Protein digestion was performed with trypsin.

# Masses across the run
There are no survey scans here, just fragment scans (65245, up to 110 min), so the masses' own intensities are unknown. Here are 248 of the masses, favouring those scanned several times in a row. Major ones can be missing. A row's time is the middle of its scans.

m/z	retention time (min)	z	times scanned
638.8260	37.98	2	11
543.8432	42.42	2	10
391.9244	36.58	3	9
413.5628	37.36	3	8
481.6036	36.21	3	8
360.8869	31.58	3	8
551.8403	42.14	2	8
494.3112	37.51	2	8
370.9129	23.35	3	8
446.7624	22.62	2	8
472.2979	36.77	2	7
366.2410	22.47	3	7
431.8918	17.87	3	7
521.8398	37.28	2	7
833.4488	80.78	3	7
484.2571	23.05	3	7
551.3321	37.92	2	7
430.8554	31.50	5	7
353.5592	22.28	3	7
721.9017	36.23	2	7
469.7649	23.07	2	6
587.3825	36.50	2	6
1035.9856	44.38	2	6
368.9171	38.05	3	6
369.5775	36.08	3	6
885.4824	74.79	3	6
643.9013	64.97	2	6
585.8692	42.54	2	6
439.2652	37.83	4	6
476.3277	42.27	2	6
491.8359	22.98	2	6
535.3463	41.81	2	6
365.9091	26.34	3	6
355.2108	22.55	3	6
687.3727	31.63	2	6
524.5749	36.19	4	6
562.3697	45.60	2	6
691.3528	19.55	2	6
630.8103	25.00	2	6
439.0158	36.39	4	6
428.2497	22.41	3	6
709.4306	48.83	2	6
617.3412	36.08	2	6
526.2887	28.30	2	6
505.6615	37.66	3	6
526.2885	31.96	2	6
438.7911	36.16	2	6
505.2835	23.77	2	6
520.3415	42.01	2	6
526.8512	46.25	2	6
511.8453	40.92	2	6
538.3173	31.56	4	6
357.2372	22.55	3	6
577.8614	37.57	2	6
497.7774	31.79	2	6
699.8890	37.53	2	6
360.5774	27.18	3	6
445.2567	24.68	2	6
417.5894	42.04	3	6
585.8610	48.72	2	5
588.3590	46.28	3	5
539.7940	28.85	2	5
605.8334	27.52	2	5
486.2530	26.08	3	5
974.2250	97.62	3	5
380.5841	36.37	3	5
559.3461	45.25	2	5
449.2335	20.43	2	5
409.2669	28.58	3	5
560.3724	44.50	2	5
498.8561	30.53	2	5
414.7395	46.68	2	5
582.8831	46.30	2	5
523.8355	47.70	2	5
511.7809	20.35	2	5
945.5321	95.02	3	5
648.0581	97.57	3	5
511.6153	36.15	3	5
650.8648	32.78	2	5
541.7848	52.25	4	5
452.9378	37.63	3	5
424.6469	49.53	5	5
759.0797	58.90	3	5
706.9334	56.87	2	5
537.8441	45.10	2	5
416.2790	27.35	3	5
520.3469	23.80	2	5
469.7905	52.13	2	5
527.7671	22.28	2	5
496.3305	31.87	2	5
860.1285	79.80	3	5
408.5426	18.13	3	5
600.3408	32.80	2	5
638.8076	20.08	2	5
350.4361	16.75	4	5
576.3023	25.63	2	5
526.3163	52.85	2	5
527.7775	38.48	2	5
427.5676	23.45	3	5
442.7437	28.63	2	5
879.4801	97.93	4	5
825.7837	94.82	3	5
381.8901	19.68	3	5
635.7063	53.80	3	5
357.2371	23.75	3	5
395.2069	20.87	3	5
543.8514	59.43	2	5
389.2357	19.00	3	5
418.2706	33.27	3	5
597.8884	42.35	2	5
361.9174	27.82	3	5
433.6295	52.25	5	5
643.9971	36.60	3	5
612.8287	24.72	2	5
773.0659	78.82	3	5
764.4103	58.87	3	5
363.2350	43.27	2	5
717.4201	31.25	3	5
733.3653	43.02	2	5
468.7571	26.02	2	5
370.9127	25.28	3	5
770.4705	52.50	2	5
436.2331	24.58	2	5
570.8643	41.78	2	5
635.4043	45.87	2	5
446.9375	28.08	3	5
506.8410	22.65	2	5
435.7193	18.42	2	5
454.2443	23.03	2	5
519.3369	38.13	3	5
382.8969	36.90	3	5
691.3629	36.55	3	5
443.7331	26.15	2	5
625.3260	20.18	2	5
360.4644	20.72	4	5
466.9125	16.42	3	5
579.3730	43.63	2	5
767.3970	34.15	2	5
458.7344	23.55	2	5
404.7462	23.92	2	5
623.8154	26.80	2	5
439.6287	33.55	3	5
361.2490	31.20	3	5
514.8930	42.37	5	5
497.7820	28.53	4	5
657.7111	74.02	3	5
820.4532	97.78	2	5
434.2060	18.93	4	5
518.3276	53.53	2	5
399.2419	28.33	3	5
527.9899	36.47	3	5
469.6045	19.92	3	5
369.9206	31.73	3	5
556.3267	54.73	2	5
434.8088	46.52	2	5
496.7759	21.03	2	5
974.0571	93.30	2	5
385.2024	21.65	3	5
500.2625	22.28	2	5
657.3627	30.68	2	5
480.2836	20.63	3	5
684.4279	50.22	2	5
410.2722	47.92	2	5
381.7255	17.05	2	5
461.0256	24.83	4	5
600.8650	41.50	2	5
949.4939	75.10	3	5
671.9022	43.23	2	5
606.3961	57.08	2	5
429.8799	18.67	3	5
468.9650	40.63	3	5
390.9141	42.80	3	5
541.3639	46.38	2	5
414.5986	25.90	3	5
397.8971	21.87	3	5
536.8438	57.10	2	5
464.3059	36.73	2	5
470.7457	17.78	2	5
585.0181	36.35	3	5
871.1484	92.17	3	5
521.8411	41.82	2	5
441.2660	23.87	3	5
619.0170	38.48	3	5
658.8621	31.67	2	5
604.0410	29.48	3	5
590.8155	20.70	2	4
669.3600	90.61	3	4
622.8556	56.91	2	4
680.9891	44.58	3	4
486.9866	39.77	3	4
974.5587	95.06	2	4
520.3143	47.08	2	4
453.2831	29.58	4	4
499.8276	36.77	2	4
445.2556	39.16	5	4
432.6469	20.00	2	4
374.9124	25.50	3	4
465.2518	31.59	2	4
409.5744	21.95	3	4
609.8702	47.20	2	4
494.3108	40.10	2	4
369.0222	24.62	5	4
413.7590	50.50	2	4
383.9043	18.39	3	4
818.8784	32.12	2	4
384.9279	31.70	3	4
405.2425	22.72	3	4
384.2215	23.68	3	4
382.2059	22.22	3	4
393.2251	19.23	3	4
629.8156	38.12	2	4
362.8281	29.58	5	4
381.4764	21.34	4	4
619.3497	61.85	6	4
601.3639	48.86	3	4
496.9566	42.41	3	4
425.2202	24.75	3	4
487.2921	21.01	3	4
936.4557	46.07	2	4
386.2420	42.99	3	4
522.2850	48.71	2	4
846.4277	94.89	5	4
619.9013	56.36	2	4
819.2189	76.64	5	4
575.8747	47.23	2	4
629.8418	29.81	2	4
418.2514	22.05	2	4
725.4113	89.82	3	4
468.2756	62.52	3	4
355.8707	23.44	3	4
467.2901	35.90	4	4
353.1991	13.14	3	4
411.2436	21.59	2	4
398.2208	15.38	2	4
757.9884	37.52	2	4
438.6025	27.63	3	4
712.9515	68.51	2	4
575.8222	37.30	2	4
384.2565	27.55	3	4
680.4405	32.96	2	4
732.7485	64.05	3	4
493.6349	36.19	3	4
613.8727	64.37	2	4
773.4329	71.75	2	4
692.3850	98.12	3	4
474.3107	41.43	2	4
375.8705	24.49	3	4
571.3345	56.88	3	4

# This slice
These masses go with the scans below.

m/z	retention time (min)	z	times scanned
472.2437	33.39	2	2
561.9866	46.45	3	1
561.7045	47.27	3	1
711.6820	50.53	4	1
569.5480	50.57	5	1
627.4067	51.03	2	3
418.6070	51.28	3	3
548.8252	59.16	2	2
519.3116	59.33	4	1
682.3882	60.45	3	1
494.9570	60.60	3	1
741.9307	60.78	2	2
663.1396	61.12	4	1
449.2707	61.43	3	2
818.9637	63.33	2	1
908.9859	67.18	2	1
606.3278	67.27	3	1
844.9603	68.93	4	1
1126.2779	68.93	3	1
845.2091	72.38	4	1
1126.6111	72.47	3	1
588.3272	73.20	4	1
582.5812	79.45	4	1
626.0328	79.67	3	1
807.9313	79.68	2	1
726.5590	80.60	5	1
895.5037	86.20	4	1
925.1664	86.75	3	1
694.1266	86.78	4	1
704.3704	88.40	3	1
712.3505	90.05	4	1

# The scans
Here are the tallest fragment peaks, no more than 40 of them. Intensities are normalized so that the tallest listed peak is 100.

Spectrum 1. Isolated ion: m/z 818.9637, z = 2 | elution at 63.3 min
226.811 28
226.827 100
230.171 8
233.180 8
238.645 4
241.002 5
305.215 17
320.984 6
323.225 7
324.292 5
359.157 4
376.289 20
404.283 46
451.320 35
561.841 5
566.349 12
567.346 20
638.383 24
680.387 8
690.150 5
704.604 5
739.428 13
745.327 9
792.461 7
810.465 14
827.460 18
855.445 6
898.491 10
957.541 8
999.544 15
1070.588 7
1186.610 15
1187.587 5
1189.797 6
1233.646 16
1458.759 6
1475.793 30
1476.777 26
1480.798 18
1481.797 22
Candidate: [TMTpro]-VYATAFNDK[TMTpro] (99%)
Fragment ions:
ion	m/z
tag ion	305.215
a1	376.289
b1	404.283
y1	451.320
y2	566.349
b2	567.346
b3	638.383
y3	680.387
b4	739.428
b5-18	792.461
b5	810.465
y4	827.460
y5	898.491
b6	957.541
y6	999.544
y7	1070.588
b8	1186.610
y8	1233.646

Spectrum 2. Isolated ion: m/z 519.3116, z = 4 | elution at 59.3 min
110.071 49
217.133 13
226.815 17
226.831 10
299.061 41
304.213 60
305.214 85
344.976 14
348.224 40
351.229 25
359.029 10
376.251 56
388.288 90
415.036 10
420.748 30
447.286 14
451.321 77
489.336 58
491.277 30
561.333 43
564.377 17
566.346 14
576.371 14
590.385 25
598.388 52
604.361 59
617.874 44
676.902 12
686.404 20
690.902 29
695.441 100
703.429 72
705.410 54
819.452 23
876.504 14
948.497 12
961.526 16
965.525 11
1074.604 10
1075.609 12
Candidate: [TMTpro]-EGLVHISQIADK[TMTpro]R (99%)
Fragment ions:
ion	m/z
Imm-H	110.071
y2^2	304.213
tag ion	305.214
b5^2	420.748
b2	491.277
y7^2	561.333
a3	576.371
b3	604.361
y8^2	617.874
b10^2	676.902
y9^2	686.404
b4	703.429

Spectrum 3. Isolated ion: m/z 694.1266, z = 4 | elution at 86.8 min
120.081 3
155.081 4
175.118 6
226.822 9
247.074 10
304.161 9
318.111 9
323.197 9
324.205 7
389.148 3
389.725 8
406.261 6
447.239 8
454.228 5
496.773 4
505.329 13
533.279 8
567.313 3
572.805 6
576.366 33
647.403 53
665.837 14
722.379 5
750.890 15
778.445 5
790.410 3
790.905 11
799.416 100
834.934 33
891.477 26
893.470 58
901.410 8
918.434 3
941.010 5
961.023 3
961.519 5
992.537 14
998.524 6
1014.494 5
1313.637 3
Candidate: [TMTpro]-TVAAMDVLAPGIGEIIGGSQREER (99%)
Fragment ions:
ion	m/z
PG internal	155.081
y1	175.118
MD internal	247.074
y2	304.161
AMD internal	318.111
AAMD internal	389.148
b1	406.261
PGIGE internal	454.228
b2	505.329
y15^3	533.279
PGIGEI internal	567.313
y10^2	572.805
b3	576.366
b4	647.403
y12^2	665.837
y13^2	722.379
y14^2	750.890
b5	778.445
y15-18^2	790.410
y15-17^2	790.905
y15^2	799.416
y16^2	834.934
y17^2	891.477
b6	893.470
y8-17	901.410
y8	918.434
y18^2	941.010
b7	992.537
y19^2	998.524
y9-17	1014.494
y12-17	1313.637

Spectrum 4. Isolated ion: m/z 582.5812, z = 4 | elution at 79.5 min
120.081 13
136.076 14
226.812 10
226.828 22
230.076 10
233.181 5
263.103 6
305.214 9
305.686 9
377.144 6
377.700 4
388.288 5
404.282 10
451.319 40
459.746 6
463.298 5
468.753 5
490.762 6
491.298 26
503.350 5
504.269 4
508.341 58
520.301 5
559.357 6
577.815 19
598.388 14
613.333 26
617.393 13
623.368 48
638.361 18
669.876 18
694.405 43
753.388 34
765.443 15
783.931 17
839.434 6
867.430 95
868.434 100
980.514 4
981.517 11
Candidate: [TMTpro]-VGGHRLDDAIIDYFK[TMTpro] (99%)
Fragment ions:
ion	m/z
Imm-F	120.081
Imm-Y	136.076
tag ion	305.214
b1	404.282
y1	451.319
b7^2	520.301
b8^2	577.815
y2	598.388
b9^2	613.333
b10^2	669.876
b12^2	783.931

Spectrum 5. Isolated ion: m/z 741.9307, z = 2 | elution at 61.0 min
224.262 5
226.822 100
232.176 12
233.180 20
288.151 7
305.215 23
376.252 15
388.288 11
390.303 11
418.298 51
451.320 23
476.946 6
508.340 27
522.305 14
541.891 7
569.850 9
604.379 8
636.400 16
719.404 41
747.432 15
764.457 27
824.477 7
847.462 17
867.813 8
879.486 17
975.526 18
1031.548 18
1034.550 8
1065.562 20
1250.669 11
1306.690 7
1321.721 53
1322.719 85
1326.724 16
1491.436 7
Candidate: [TMTpro]-LWDQQGK[TMTpro] (65%) / [TMTpro]-IWDQQGK[TMTpro] (35%)
Fragment ions (first sequence):
ion	m/z
tag ion	305.215
a1	390.303
b1	418.298
y1	451.320
y2	508.340
b2	604.379
y3	636.400
b3	719.404
y4-17	747.432
y4	764.457
b4	847.462
y5	879.486
b5	975.526
y6	1065.562

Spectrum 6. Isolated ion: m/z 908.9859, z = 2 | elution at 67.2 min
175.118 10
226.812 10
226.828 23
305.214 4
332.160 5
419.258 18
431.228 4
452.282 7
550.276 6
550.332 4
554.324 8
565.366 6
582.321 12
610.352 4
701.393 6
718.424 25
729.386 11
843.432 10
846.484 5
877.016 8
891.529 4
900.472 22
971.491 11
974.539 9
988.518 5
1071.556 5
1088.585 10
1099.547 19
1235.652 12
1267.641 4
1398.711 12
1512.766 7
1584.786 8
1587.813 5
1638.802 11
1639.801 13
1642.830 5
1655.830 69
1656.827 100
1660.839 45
Candidate: [TMTpro]-NYFNQQPAYVLR (99%)
Fragment ions:
ion	m/z
y1	175.118
tag ion	305.214
PAY internal	332.160
b1	419.258
PAYV internal	431.228
y4	550.332
a2	554.324
b2	582.321
a3	701.393
y6	718.424
b3	729.386
b4	843.432
y7	846.484
precursor-17^2	900.472
b5	971.491
y8	974.539
y9-17	1071.556
y9	1088.585
b6	1099.547
y10	1235.652
b8	1267.641
y11	1398.711

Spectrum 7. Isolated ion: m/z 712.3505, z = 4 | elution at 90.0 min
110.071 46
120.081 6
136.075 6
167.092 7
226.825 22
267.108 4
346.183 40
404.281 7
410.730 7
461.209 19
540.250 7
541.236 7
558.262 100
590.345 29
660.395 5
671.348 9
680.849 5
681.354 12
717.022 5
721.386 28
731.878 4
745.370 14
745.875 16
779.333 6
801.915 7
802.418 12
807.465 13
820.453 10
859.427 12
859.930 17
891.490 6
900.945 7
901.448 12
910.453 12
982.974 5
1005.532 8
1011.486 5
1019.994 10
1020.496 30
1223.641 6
Candidate: [TMTpro]-VADMVANFAHEIDTYGHIPN[Deamidated]GNR (98%)
Fragment ions:
ion	m/z
Imm-H	110.071
Imm-F	120.081
Imm-Y	136.075
HE internal	267.108
y3	346.183
b1	404.281
y4	461.209
y5-17	541.236
y5	558.262
b3	590.345
y6	671.348
b10^2	680.849
b4	721.386
b11^2	745.370
b11^2 iso1	745.875
b12^2	801.915
b12^2 iso1	802.418
b5	820.453
b13^2	859.427
b13^2 iso1	859.930
b6	891.490
b14-18^2	900.945
b14-18^2 iso1	901.448
b15-17^2	982.974
b7	1005.532
b16-17^2	1011.486
b16^2	1019.994
b9	1223.641

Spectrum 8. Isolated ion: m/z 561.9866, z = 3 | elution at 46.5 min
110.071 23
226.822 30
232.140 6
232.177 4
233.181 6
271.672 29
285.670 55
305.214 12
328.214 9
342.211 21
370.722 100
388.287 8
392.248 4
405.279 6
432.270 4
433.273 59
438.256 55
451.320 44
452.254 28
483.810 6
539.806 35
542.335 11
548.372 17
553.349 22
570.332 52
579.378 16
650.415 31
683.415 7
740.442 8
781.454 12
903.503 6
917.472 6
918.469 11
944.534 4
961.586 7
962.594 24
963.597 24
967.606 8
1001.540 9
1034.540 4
Candidate: [TMTpro]-QHLGYMAQK[TMTpro] (99%)
Fragment ions:
ion	m/z
Imm-H	110.071
b2^2	285.670
tag ion	305.214
b3^2	342.211
b4^2	370.722
a1	405.279
b1	433.273
y1	451.320
b5^2	452.254
a2	542.335
b2	570.332
y2	579.378
y3	650.415
b3	683.415
b4	740.442
y4	781.454
b5	903.503
y6	1001.540
b6	1034.540

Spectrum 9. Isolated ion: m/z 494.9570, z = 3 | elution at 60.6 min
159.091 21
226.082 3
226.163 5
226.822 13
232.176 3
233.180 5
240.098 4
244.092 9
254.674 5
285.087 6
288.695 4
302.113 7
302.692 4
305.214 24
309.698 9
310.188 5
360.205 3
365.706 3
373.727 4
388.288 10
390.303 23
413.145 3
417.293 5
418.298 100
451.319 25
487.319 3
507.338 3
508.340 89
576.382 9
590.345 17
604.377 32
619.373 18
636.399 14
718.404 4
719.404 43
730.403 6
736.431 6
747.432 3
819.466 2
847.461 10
Candidate: [TMTpro]-LWDQQGK[TMTpro] (65%) / [TMTpro]-IWDQQGK[TMTpro] (35%)
Fragment ions (first sequence):
ion	m/z
Imm-W	159.091
y1^2	226.163
DQ internal	244.092
y2^2	254.674
WD internal	302.113
tag ion	305.214
y3-17^2	310.188
a1	390.303
b1	418.298
y1	451.319
y2	508.340
a2	576.382
b2	604.377
y3-17	619.373
y3	636.399
b3	719.404
y4-17	747.432
a4	819.466
b4	847.461

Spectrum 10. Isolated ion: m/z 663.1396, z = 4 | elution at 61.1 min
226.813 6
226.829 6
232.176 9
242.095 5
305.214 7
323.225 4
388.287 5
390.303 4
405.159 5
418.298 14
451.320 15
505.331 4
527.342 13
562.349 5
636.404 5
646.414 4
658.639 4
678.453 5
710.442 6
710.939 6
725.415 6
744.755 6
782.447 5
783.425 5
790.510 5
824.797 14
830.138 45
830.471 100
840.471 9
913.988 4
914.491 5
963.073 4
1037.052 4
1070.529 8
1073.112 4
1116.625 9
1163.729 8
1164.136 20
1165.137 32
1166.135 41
Candidate: [TMTpro]-LSGYTEDEK[TMTpro]LNIAK[TMTpro]R (90%)
Fragment ions:
ion	m/z
tag ion	305.214
a1	390.303
b1	418.298
b2	505.331
y8^3	527.342
b3	562.349
precursor-18^4	658.639
y3	678.453
b4	725.415
y14^3	744.755
y8^2	790.510
y11^2	963.073
b7	1070.529
y13^2	1073.112
y14^2	1116.625

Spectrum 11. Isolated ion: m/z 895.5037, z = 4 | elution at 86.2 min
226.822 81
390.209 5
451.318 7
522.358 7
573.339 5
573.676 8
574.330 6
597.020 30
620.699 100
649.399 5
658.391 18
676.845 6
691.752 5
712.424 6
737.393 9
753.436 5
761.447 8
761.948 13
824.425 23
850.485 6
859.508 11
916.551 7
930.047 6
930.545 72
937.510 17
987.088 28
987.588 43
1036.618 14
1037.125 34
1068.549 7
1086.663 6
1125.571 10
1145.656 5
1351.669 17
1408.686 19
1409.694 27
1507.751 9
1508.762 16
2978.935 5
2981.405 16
Candidate: [TMTpro]-K[TMTpro]AAEREEVPVAAIVVGPEGMISYAINTR (99%)
Fragment ions:
ion	m/z
y3	390.209
b10^3	573.339
b10^3 iso1	573.676
y5	574.330
b11^3	597.020
b12^3	620.699
b13^3	658.391
y6	737.393
b8^2	761.447
b8^2 iso1	761.948
y7	824.425
b10^2	859.508
b12^2	930.545
y8	937.510
b13^2	987.088
b13^2 iso1	987.588
b14^2	1036.618
y9	1068.549
y10	1125.571
y12	1351.669
y13	1408.686
y13 iso1	1409.694
y14	1507.751
y14 iso1	1508.762

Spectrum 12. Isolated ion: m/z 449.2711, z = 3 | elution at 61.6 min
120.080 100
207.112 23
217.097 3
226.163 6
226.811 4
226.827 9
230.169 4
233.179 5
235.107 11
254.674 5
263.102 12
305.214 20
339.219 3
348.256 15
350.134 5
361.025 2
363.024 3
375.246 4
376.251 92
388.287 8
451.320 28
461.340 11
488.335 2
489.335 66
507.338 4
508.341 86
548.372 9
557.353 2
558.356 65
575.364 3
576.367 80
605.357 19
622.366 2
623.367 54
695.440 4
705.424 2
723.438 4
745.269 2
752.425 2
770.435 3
Candidate: [TMTpro]-AISFDGK[TMTpro] (99%)
Fragment ions:
ion	m/z
Imm-F	120.080
SF-28 internal	207.112
SF-18 internal	217.097
y1^2	226.163
SF internal	235.107
y2^2	254.674
FD internal	263.102
tag ion	305.214
a1	348.256
SFD internal	350.134
b1	376.251
y1	451.320
a2	461.340
b2	489.335
y2	508.341
a3	548.372
b3-18	558.356
b3	576.367
y3-18	605.357
y3	623.367
a4	695.440
b4-18	705.424
b4	723.438
y4-18	752.425
y4	770.435

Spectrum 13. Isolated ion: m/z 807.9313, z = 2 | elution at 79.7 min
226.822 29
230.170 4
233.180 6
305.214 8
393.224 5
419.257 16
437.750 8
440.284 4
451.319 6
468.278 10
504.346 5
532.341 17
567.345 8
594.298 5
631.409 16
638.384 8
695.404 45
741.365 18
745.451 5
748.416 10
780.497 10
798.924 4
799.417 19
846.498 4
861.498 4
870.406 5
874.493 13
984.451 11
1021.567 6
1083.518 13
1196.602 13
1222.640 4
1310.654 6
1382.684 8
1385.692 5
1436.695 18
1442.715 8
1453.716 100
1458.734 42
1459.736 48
Candidate: [TMTpro]-NLVNEFSNFAR (99%)
Fragment ions:
ion	m/z
tag ion	305.214
y3	393.224
b1	419.257
a2	504.346
b2	532.341
y5	594.298
b3	631.409
y6	741.365
b4	745.451
precursor-18^2	798.924
precursor-17^2	799.417
a5	846.498
y7	870.406
b5	874.493
y8	984.451
b6	1021.567
y9	1083.518
y10	1196.602
b8	1222.640

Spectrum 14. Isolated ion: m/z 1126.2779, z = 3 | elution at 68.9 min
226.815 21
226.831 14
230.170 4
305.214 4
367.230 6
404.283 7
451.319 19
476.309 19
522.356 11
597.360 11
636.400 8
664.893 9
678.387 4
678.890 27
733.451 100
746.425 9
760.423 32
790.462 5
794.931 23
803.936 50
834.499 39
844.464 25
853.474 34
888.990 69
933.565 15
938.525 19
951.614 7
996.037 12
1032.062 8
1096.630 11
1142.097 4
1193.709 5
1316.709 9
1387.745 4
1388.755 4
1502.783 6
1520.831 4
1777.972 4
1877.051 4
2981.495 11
Candidate: [TMTpro]-VK[TMTpro]DQNYYSVAVNAGYYVTPNAK[TMTpro] (99%)
Fragment ions:
ion	m/z
tag ion	305.214
y4^2	367.230
b1	404.283
y1	451.319
b3^2	476.309
y2	522.356
b5^2	597.360
y3	636.400
b6^2	678.890
y4	733.451
b7^2	760.423
b8-18^2	794.931
b8^2	803.936
y5	834.499
b9-18^2	844.464
b9^2	853.474
b10^2	888.990
y6	933.565
b11^2	938.525
b3	951.614
y7	1096.630
b5	1193.709
y9	1316.709
y10	1387.745
y10 iso1	1388.755

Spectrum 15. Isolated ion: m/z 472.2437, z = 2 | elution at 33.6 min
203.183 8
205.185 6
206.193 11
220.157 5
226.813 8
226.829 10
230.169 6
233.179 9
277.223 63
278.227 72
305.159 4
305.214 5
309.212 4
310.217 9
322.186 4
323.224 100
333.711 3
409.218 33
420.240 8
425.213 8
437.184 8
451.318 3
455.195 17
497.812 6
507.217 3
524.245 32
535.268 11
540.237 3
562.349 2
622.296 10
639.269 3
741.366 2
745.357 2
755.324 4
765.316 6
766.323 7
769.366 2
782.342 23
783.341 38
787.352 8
Candidate: no reliable match

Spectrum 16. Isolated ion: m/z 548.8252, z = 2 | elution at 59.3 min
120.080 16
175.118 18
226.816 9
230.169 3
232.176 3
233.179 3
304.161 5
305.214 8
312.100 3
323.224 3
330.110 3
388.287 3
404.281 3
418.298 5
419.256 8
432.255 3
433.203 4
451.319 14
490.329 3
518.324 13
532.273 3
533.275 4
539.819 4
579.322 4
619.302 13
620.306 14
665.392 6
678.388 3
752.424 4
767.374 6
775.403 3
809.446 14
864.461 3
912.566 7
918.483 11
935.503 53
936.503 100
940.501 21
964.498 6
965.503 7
Candidate: [TMTpro]-NVFSGIR (99%)
Fragment ions:
ion	m/z
Imm-F	120.080
y1	175.118
tag ion	305.214
b1	419.256
y4	432.255
a2	490.329
b2	518.324
precursor-18^2	539.819
y5	579.322
b3	665.392
y6	678.388
b4	752.424
b5	809.446

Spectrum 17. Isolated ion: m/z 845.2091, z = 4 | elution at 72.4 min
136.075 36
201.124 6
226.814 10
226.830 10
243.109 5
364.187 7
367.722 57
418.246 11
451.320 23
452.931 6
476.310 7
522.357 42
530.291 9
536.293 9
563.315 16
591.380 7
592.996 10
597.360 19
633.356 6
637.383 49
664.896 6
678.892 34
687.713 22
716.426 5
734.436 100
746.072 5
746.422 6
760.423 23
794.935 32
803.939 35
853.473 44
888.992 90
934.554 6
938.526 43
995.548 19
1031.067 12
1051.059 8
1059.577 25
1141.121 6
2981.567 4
Against scan 14, this peptide measures about 1.00 Da heavier. Shared peaks include scan 14's b6^2, b7^2, b8^2, b9^2, b10^2, b11^2, y1 and y2. Moved by the same mass, divided by the ion's charge: that scan's y3 to 637.383, y4 to 734.436, y4^2 to 367.722, y6 to 934.554.
Candidate: [TMTpro]-VK[TMTpro]DQNYYSVAVNAGYYVTPN[Deamidated]AK[TMTpro] (99%)
Fragment ions:
ion	m/z
Imm-Y	136.075
VT internal	201.124
QN internal	243.109
YVT internal	364.187
y4^2	367.722
y5^2	418.246
y1	451.320
b3^2	476.310
y2	522.357
b5^2	597.360
y3	637.383
b6^2	678.892
y4-18	716.426
y4	734.436
b7^2	760.423
b8-18^2	794.935
b8^2	803.939
b9^2	853.473
b10^2	888.992
y6	934.554
b11^2	938.526
b12^2	995.548
b13^2	1031.067
b14-17^2	1051.059
b14^2	1059.577

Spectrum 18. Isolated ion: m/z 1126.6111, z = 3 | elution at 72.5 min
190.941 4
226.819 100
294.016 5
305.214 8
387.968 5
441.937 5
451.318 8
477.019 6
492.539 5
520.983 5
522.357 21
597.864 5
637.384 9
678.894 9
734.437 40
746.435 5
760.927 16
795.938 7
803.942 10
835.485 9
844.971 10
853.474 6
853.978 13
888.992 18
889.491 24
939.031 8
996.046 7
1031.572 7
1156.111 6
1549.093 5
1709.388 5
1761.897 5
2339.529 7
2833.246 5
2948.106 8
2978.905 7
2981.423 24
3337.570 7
The same neutral mass as scan 17, in a different charge state and at about the same time. The peaks in common include scan 17's b6^2, b8^2, b9^2, b10^2, y1, y2, y3 and y4.
Candidate: [TMTpro]-VK[TMTpro]DQNYYSVAVNAGYYVTPN[Deamidated]AK[TMTpro] (90%)
Fragment ions:
ion	m/z
tag ion	305.214
y1	451.318
y2	522.357
y3	637.384
b6^2	678.894
y4	734.437
b8^2	803.942
y5	835.485
b9^2	853.474
b10^2	888.992
b10^2 iso1	889.491

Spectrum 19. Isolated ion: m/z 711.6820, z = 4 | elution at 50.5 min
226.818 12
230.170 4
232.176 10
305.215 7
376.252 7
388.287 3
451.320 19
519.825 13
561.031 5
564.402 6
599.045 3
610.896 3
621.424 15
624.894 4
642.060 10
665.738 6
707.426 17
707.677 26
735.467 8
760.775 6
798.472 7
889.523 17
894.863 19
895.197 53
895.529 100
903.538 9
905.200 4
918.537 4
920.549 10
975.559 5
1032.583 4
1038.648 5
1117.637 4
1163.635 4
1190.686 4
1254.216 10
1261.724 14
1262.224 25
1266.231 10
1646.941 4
Candidate: [TMTpro]-ATK[TMTpro]EPIK[TMTpro]NEANNGLK[TMTpro] (99%)
Fragment ions:
ion	m/z
tag ion	305.215
b1	376.252
y1	451.320
b4^2	519.825
b7^3	561.031
y2	564.402
b8^3	599.045
y3	621.424
b6^2	624.894
b9^3	642.060
b10^3	665.738
precursor-17^4	707.426
precursor-17^4 iso1	707.677
y4	735.467
b13^3	760.775
y9^2	798.472
y11^2	903.538
y6	920.549
b4	1038.648
y8	1163.635

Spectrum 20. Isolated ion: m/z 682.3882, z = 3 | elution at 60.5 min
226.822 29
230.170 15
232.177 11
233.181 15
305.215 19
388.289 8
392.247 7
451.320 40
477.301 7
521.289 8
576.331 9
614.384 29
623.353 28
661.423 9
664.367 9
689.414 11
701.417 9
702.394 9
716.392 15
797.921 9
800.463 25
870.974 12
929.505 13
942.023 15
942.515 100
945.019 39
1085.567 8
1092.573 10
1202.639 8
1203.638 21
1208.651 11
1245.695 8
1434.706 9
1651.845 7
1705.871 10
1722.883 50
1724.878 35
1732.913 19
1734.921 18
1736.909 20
Candidate: [TMTpro]-SEK[TMTpro]YEWYK[TMTpro] (99%)
Fragment ions:
ion	m/z
tag ion	305.215
b1	392.247
y1	451.320
b3^2	477.301
b2	521.289
y2	614.384
b5^2	623.353
b6^2	716.392
b7^2	797.921
y3	800.463
y4	929.505
y5	1092.573
b5	1245.695

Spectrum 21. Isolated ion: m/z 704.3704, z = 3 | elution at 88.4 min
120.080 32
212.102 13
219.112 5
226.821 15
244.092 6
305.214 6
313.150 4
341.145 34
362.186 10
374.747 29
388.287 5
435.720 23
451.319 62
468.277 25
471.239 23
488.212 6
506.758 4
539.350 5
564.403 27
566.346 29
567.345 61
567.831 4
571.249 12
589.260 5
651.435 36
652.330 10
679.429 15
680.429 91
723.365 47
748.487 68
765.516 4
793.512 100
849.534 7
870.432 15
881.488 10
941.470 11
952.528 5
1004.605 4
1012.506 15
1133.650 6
Candidate: [TMTpro]-SMEAFAAFASDLDK[TMTpro] (99%)
Fragment ions:
ion	m/z
Imm-F	120.080
tag ion	305.214
y1	451.319
y2	566.346
b3	652.330
y3	679.429
b4	723.365
b5	870.432
y5	881.488
b6	941.470
y6	952.528
b7	1012.506
Probable co-eluting peptide: [TMTpro]-YVILPNEFTVEGGELTPSLK[TMTpro], charge 4, m/z 704.40; its peaks: y2 564.403, b2 567.345, y3 651.435, b3 680.429, y4 748.487, b4 793.512, y5 849.534, b6 1004.605, b7 1133.650

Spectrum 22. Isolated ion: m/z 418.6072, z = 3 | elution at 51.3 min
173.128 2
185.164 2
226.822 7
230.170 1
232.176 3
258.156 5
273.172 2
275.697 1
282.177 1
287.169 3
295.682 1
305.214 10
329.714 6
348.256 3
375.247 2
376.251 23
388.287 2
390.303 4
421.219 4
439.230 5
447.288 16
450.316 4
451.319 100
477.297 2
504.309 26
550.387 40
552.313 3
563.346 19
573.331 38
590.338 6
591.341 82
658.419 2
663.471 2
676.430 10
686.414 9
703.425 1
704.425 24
Candidate: [TMTpro]-AAGSLVK[TMTpro] (99%)
Fragment ions:
ion	m/z
y2^2	275.697
tag ion	305.214
a1	348.256
b1	376.251
b2	447.288
y1	451.319
b3	504.309
y2	550.387
a4	563.346
b4-18	573.331
b4	591.341
y3	663.471
a5	676.430
b5-18	686.414
b5	704.425

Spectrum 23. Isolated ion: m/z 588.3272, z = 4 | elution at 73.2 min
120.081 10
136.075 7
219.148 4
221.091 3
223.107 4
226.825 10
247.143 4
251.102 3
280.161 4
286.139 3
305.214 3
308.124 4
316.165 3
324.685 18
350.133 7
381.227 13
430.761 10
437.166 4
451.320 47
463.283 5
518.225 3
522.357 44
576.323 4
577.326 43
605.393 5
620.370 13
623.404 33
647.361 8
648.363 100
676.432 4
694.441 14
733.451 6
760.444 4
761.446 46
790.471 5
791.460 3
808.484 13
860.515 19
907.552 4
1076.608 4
Candidate: [TMTpro]-GTNAIVFSYGEVNATAK[TMTpro] (99%)
Fragment ions:
ion	m/z
Imm-F	120.081
Imm-Y	136.075
VF-28 internal	219.148
YG internal	221.091
SY-28 internal	223.107
VF internal	247.143
SY internal	251.102
GEV internal	286.139
tag ion	305.214
SYG internal	308.124
YGE internal	350.133
SYGE internal	437.166
y1	451.320
b2	463.283
y2	522.357
b3	577.326
y3-18	605.393
a4	620.370
y3	623.404
b4	648.363
y4-18	676.432
y4	694.441
a5	733.451
b5	761.446
y5-18	790.471
y5-17	791.460
y5	808.484
b6	860.515
y6	907.552
b8-18	1076.608

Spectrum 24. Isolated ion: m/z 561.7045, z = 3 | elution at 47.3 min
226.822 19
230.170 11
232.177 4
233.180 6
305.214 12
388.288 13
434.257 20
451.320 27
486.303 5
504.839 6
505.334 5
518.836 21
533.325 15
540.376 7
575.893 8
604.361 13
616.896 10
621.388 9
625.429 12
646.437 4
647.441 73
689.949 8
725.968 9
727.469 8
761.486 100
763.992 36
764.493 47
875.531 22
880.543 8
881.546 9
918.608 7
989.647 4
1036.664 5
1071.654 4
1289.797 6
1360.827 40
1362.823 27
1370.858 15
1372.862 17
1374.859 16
Candidate: [TMTpro]-EVAK[TMTpro]PVK[TMTpro] (99%)
Fragment ions:
ion	m/z
tag ion	305.214
b1	434.257
y1	451.320
a2	505.334
b4^2	518.836
b2	533.325
y4^2	540.376
y5^2	575.893
b3	604.361
b6^2	616.896
y6^2	625.429
y3	647.441
b4	1036.664

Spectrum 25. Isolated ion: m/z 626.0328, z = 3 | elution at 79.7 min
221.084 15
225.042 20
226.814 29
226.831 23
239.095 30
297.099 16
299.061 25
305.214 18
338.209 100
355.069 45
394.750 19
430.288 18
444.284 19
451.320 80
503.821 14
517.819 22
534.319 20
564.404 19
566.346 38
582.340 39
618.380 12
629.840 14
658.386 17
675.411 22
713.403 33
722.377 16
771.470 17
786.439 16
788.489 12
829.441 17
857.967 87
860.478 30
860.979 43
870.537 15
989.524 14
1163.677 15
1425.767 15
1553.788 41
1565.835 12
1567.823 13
Candidate: [TMTpro]-RVDLVFEFDK[TMTpro] (99%)
Fragment ions:
ion	m/z
tag ion	305.214
b3^2	338.209
b4^2	394.750
b5^2	444.284
y1	451.320
b6^2	517.819
y2	566.346
b7^2	582.340
b3-17	658.386
b3	675.411
b4-17	771.470
b4	788.489
b5-17	870.537
y5	989.524
b7	1163.677
b9	1425.767

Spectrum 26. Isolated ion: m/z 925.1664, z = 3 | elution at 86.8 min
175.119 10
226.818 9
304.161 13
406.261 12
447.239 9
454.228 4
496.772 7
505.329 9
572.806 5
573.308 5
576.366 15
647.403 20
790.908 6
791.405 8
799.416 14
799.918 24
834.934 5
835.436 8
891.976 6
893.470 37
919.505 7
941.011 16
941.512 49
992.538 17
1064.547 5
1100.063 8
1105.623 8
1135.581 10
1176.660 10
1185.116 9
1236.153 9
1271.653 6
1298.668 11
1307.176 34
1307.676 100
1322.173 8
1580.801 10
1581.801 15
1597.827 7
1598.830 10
The same neutral mass as scan 3, at another charge and at about the same time. The peaks in common include scan 3's b6, b7, y1, y2, y10^2, y15^2, y16^2 and y18^2.
Candidate: [TMTpro]-TVAAMDVLAPGIGEIIGGSQREER (90%)
Fragment ions:
ion	m/z
y1	175.119
y2	304.161
b1	406.261
PGIGE internal	454.228
b2	505.329
y10^2	572.806
y10^2 iso1	573.308
b3	576.366
b4	647.403
y15-17^2	790.908
y15-17^2 iso1	791.405
y15^2	799.416
y15^2 iso1	799.918
y16^2	834.934
y16^2 iso1	835.436
b6	893.470
y18^2	941.011
b7	992.538
b8	1105.623
b9	1176.660
y15-17	1580.801
y15-17 iso1	1581.801
y15	1597.827
y15 iso1	1598.830

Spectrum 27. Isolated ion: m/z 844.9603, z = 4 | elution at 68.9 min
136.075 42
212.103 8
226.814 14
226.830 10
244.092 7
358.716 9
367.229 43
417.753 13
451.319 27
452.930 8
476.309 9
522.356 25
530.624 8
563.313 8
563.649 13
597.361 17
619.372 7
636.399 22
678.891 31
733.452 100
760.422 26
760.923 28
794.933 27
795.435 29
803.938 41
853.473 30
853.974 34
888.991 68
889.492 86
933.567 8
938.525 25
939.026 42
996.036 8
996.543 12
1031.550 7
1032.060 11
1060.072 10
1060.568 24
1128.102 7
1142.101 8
Same neutral mass as scan 14, in a different charge state and at about the same time. The peaks in common include that scan's b10^2, b11^2, y1, y2, y3, y4, y4^2 and y6.
Candidate: [TMTpro]-VK[TMTpro]DQNYYSVAVNAGYYVTPNAK[TMTpro] (99%)
Fragment ions:
ion	m/z
Imm-Y	136.075
PN internal	212.103
DQ internal	244.092
y4-17^2	358.716
y4^2	367.229
y5^2	417.753
y1	451.319
b3^2	476.309
y2	522.356
b5^2	597.361
y3-17	619.372
y3	636.399
b6^2	678.891
y4	733.452
b7^2	760.422
b7^2 iso1	760.923
b8-18^2	794.933
b8-18^2 iso1	795.435
b8^2	803.938
b9^2	853.473
b9^2 iso1	853.974
b10^2	888.991
b10^2 iso1	889.492
y6	933.567
b11^2	938.525
b11^2 iso1	939.026

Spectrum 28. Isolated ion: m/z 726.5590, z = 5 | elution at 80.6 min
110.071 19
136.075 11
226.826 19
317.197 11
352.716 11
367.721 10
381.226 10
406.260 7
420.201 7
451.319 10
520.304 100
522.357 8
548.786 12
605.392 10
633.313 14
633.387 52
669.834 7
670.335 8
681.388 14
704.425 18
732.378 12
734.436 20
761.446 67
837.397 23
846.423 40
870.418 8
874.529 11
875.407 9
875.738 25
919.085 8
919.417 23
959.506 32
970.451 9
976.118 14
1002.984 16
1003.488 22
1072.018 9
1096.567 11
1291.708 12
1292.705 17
Candidate: [TMTpro]-TNLAGLMDGYFHHEASIEGGQHLNVNVMNR (99%)
Fragment ions:
ion	m/z
Imm-H	110.071
Imm-Y	136.075
b1	406.260
y3	420.201
b2	520.304
y9^2	548.786
a3	605.392
y5	633.313
b3	633.387
y12^2	669.834
y12^2 iso1	670.335
b4	704.425
y6	732.378
b5	761.446
y7	846.423
b6	874.529
y23^3	875.407
y23^3 iso1	875.738
y24^3	919.085
y24^3 iso1	919.417
y8	959.506
y18^2	1002.984
y18^2 iso1	1003.488
y9	1096.567

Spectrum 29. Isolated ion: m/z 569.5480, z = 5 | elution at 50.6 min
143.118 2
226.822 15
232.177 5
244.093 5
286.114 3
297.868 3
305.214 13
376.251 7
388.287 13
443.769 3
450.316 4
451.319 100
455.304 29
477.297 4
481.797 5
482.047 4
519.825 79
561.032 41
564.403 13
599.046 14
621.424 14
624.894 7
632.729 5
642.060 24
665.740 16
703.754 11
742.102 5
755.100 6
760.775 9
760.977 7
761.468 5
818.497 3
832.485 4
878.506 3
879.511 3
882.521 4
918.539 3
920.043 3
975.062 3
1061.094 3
The same neutral mass as scan 19, at another charge and at about the same time. Recurring here: that scan's b7^3, b8^3, b9^3, b10^3, b13^3, y1, y2 and y3.
Candidate: [TMTpro]-ATK[TMTpro]EPIK[TMTpro]NEANNGLK[TMTpro] (99%)
Fragment ions:
ion	m/z
NE internal	244.093
NNG internal	286.114
tag ion	305.214
b1	376.251
y1	451.319
b3^2	455.304
b2	477.297
b4^2	519.825
b7^3	561.032
y2	564.403
b8^3	599.046
y3	621.424
b6^2	624.894
b9^3	642.060
b10^3	665.740
b11^3	703.754
b13^3	760.775
y5-17	832.485

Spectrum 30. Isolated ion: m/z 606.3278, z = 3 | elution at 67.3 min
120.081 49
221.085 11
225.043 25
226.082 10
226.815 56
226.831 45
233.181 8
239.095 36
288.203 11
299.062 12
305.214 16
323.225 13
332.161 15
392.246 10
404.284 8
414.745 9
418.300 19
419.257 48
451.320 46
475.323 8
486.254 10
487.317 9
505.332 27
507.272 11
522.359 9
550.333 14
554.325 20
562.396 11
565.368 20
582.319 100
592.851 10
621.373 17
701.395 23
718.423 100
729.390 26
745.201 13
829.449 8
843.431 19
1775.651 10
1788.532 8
The same neutral mass as scan 6, at another charge and at about the same time. The peaks in common include that scan's b1, b2, b3, b4, y4 and y6.
Candidate: [TMTpro]-NYFNQQPAYVLR (99%)
Fragment ions:
ion	m/z
Imm-F	120.081
y2	288.203
tag ion	305.214
PAY internal	332.161
b1	419.257
y4	550.333
a2	554.325
b2	582.319
y5	621.373
a3	701.395
y6	718.423
b3	729.390
y7-17	829.449
b4	843.431

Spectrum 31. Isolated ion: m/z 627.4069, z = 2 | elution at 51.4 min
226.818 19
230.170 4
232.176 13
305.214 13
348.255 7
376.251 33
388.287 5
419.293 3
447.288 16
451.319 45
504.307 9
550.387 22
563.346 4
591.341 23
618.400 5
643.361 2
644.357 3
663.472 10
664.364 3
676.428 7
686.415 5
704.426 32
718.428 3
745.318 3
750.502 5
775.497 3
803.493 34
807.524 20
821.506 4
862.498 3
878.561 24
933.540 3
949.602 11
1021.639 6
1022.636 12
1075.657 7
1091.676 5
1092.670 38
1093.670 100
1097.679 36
Same neutral mass as scan 22, in a different charge state and at about the same time. Shared peaks include that scan's b1, b2, b3, b4, b5, y1, y2 and y3.
Candidate: [TMTpro]-AAGSLVK[TMTpro] (99%)
Fragment ions:
ion	m/z
tag ion	305.214
a1	348.255
b1	376.251
a2	419.293
b2	447.288
y1	451.319
b3	504.307
y2	550.387
a4	563.346
b4	591.341
precursor-18^2	618.400
y3	663.472
a5	676.428
b5-18	686.415
b5	704.426
y4	750.502
a6	775.497
b6	803.493
y5	807.524
y6	878.561

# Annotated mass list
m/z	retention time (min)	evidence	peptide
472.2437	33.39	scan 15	not assigned
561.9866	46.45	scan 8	[TMTpro]-QHLGYMAQK[TMTpro]
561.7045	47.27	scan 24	[TMTpro]-EVAK[TMTpro]PVK[TMTpro]
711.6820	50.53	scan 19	[TMTpro]-ATK[TMTpro]EPIK[TMTpro]NEANNGLK[TMTpro]
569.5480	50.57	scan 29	[TMTpro]-ATK[TMTpro]EPIK[TMTpro]NEANNGLK[TMTpro]
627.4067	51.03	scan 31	[TMTpro]-AAGSLVK[TMTpro]
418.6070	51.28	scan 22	[TMTpro]-AAGSLVK[TMTpro]
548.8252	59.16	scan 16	[TMTpro]-NVFSGIR
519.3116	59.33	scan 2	[TMTpro]-EGLVHISQIADK[TMTpro]R
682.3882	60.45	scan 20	[TMTpro]-SEK[TMTpro]YEWYK[TMTpro]
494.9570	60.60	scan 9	[TMTpro]-LWDQQGK[TMTpro] (I or L uncertain)
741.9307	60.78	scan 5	[TMTpro]-LWDQQGK[TMTpro] (I or L uncertain)
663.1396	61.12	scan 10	[TMTpro]-LSGYTEDEK[TMTpro]LNIAK[TMTpro]R
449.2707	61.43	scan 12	[TMTpro]-AISFDGK[TMTpro]
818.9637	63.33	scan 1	[TMTpro]-VYATAFNDK[TMTpro]
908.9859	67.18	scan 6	[TMTpro]-NYFNQQPAYVLR
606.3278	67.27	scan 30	[TMTpro]-NYFNQQPAYVLR
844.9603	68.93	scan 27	[TMTpro]-VK[TMTpro]DQNYYSVAVNAGYYVTPNAK[TMTpro]
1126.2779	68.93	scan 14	[TMTpro]-VK[TMTpro]DQNYYSVAVNAGYYVTPNAK[TMTpro]
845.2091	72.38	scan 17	[TMTpro]-VK[TMTpro]DQNYYSVAVNAGYYVTPN[Deamidated]AK[TMTpro]
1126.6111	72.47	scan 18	[TMTpro]-VK[TMTpro]DQNYYSVAVNAGYYVTPN[Deamidated]AK[TMTpro]
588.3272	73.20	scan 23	[TMTpro]-GTNAIVFSYGEVNATAK[TMTpro]
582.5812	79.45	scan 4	[TMTpro]-VGGHRLDDAIIDYFK[TMTpro]
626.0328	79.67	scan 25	[TMTpro]-RVDLVFEFDK[TMTpro]
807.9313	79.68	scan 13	[TMTpro]-NLVNEFSNFAR
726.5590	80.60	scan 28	[TMTpro]-TNLAGLMDGYFHHEASIEGGQHLNVNVMNR
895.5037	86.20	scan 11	[TMTpro]-K[TMTpro]AAEREEVPVAAIVVGPEGMISYAINTR
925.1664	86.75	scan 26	[TMTpro]-TVAAMDVLAPGIGEIIGGSQREER
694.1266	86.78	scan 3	[TMTpro]-TVAAMDVLAPGIGEIIGGSQREER
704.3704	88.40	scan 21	[TMTpro]-SMEAFAAFASDLDK[TMTpro]
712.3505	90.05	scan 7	[TMTpro]-VADMVANFAHEIDTYGHIPN[Deamidated]GNR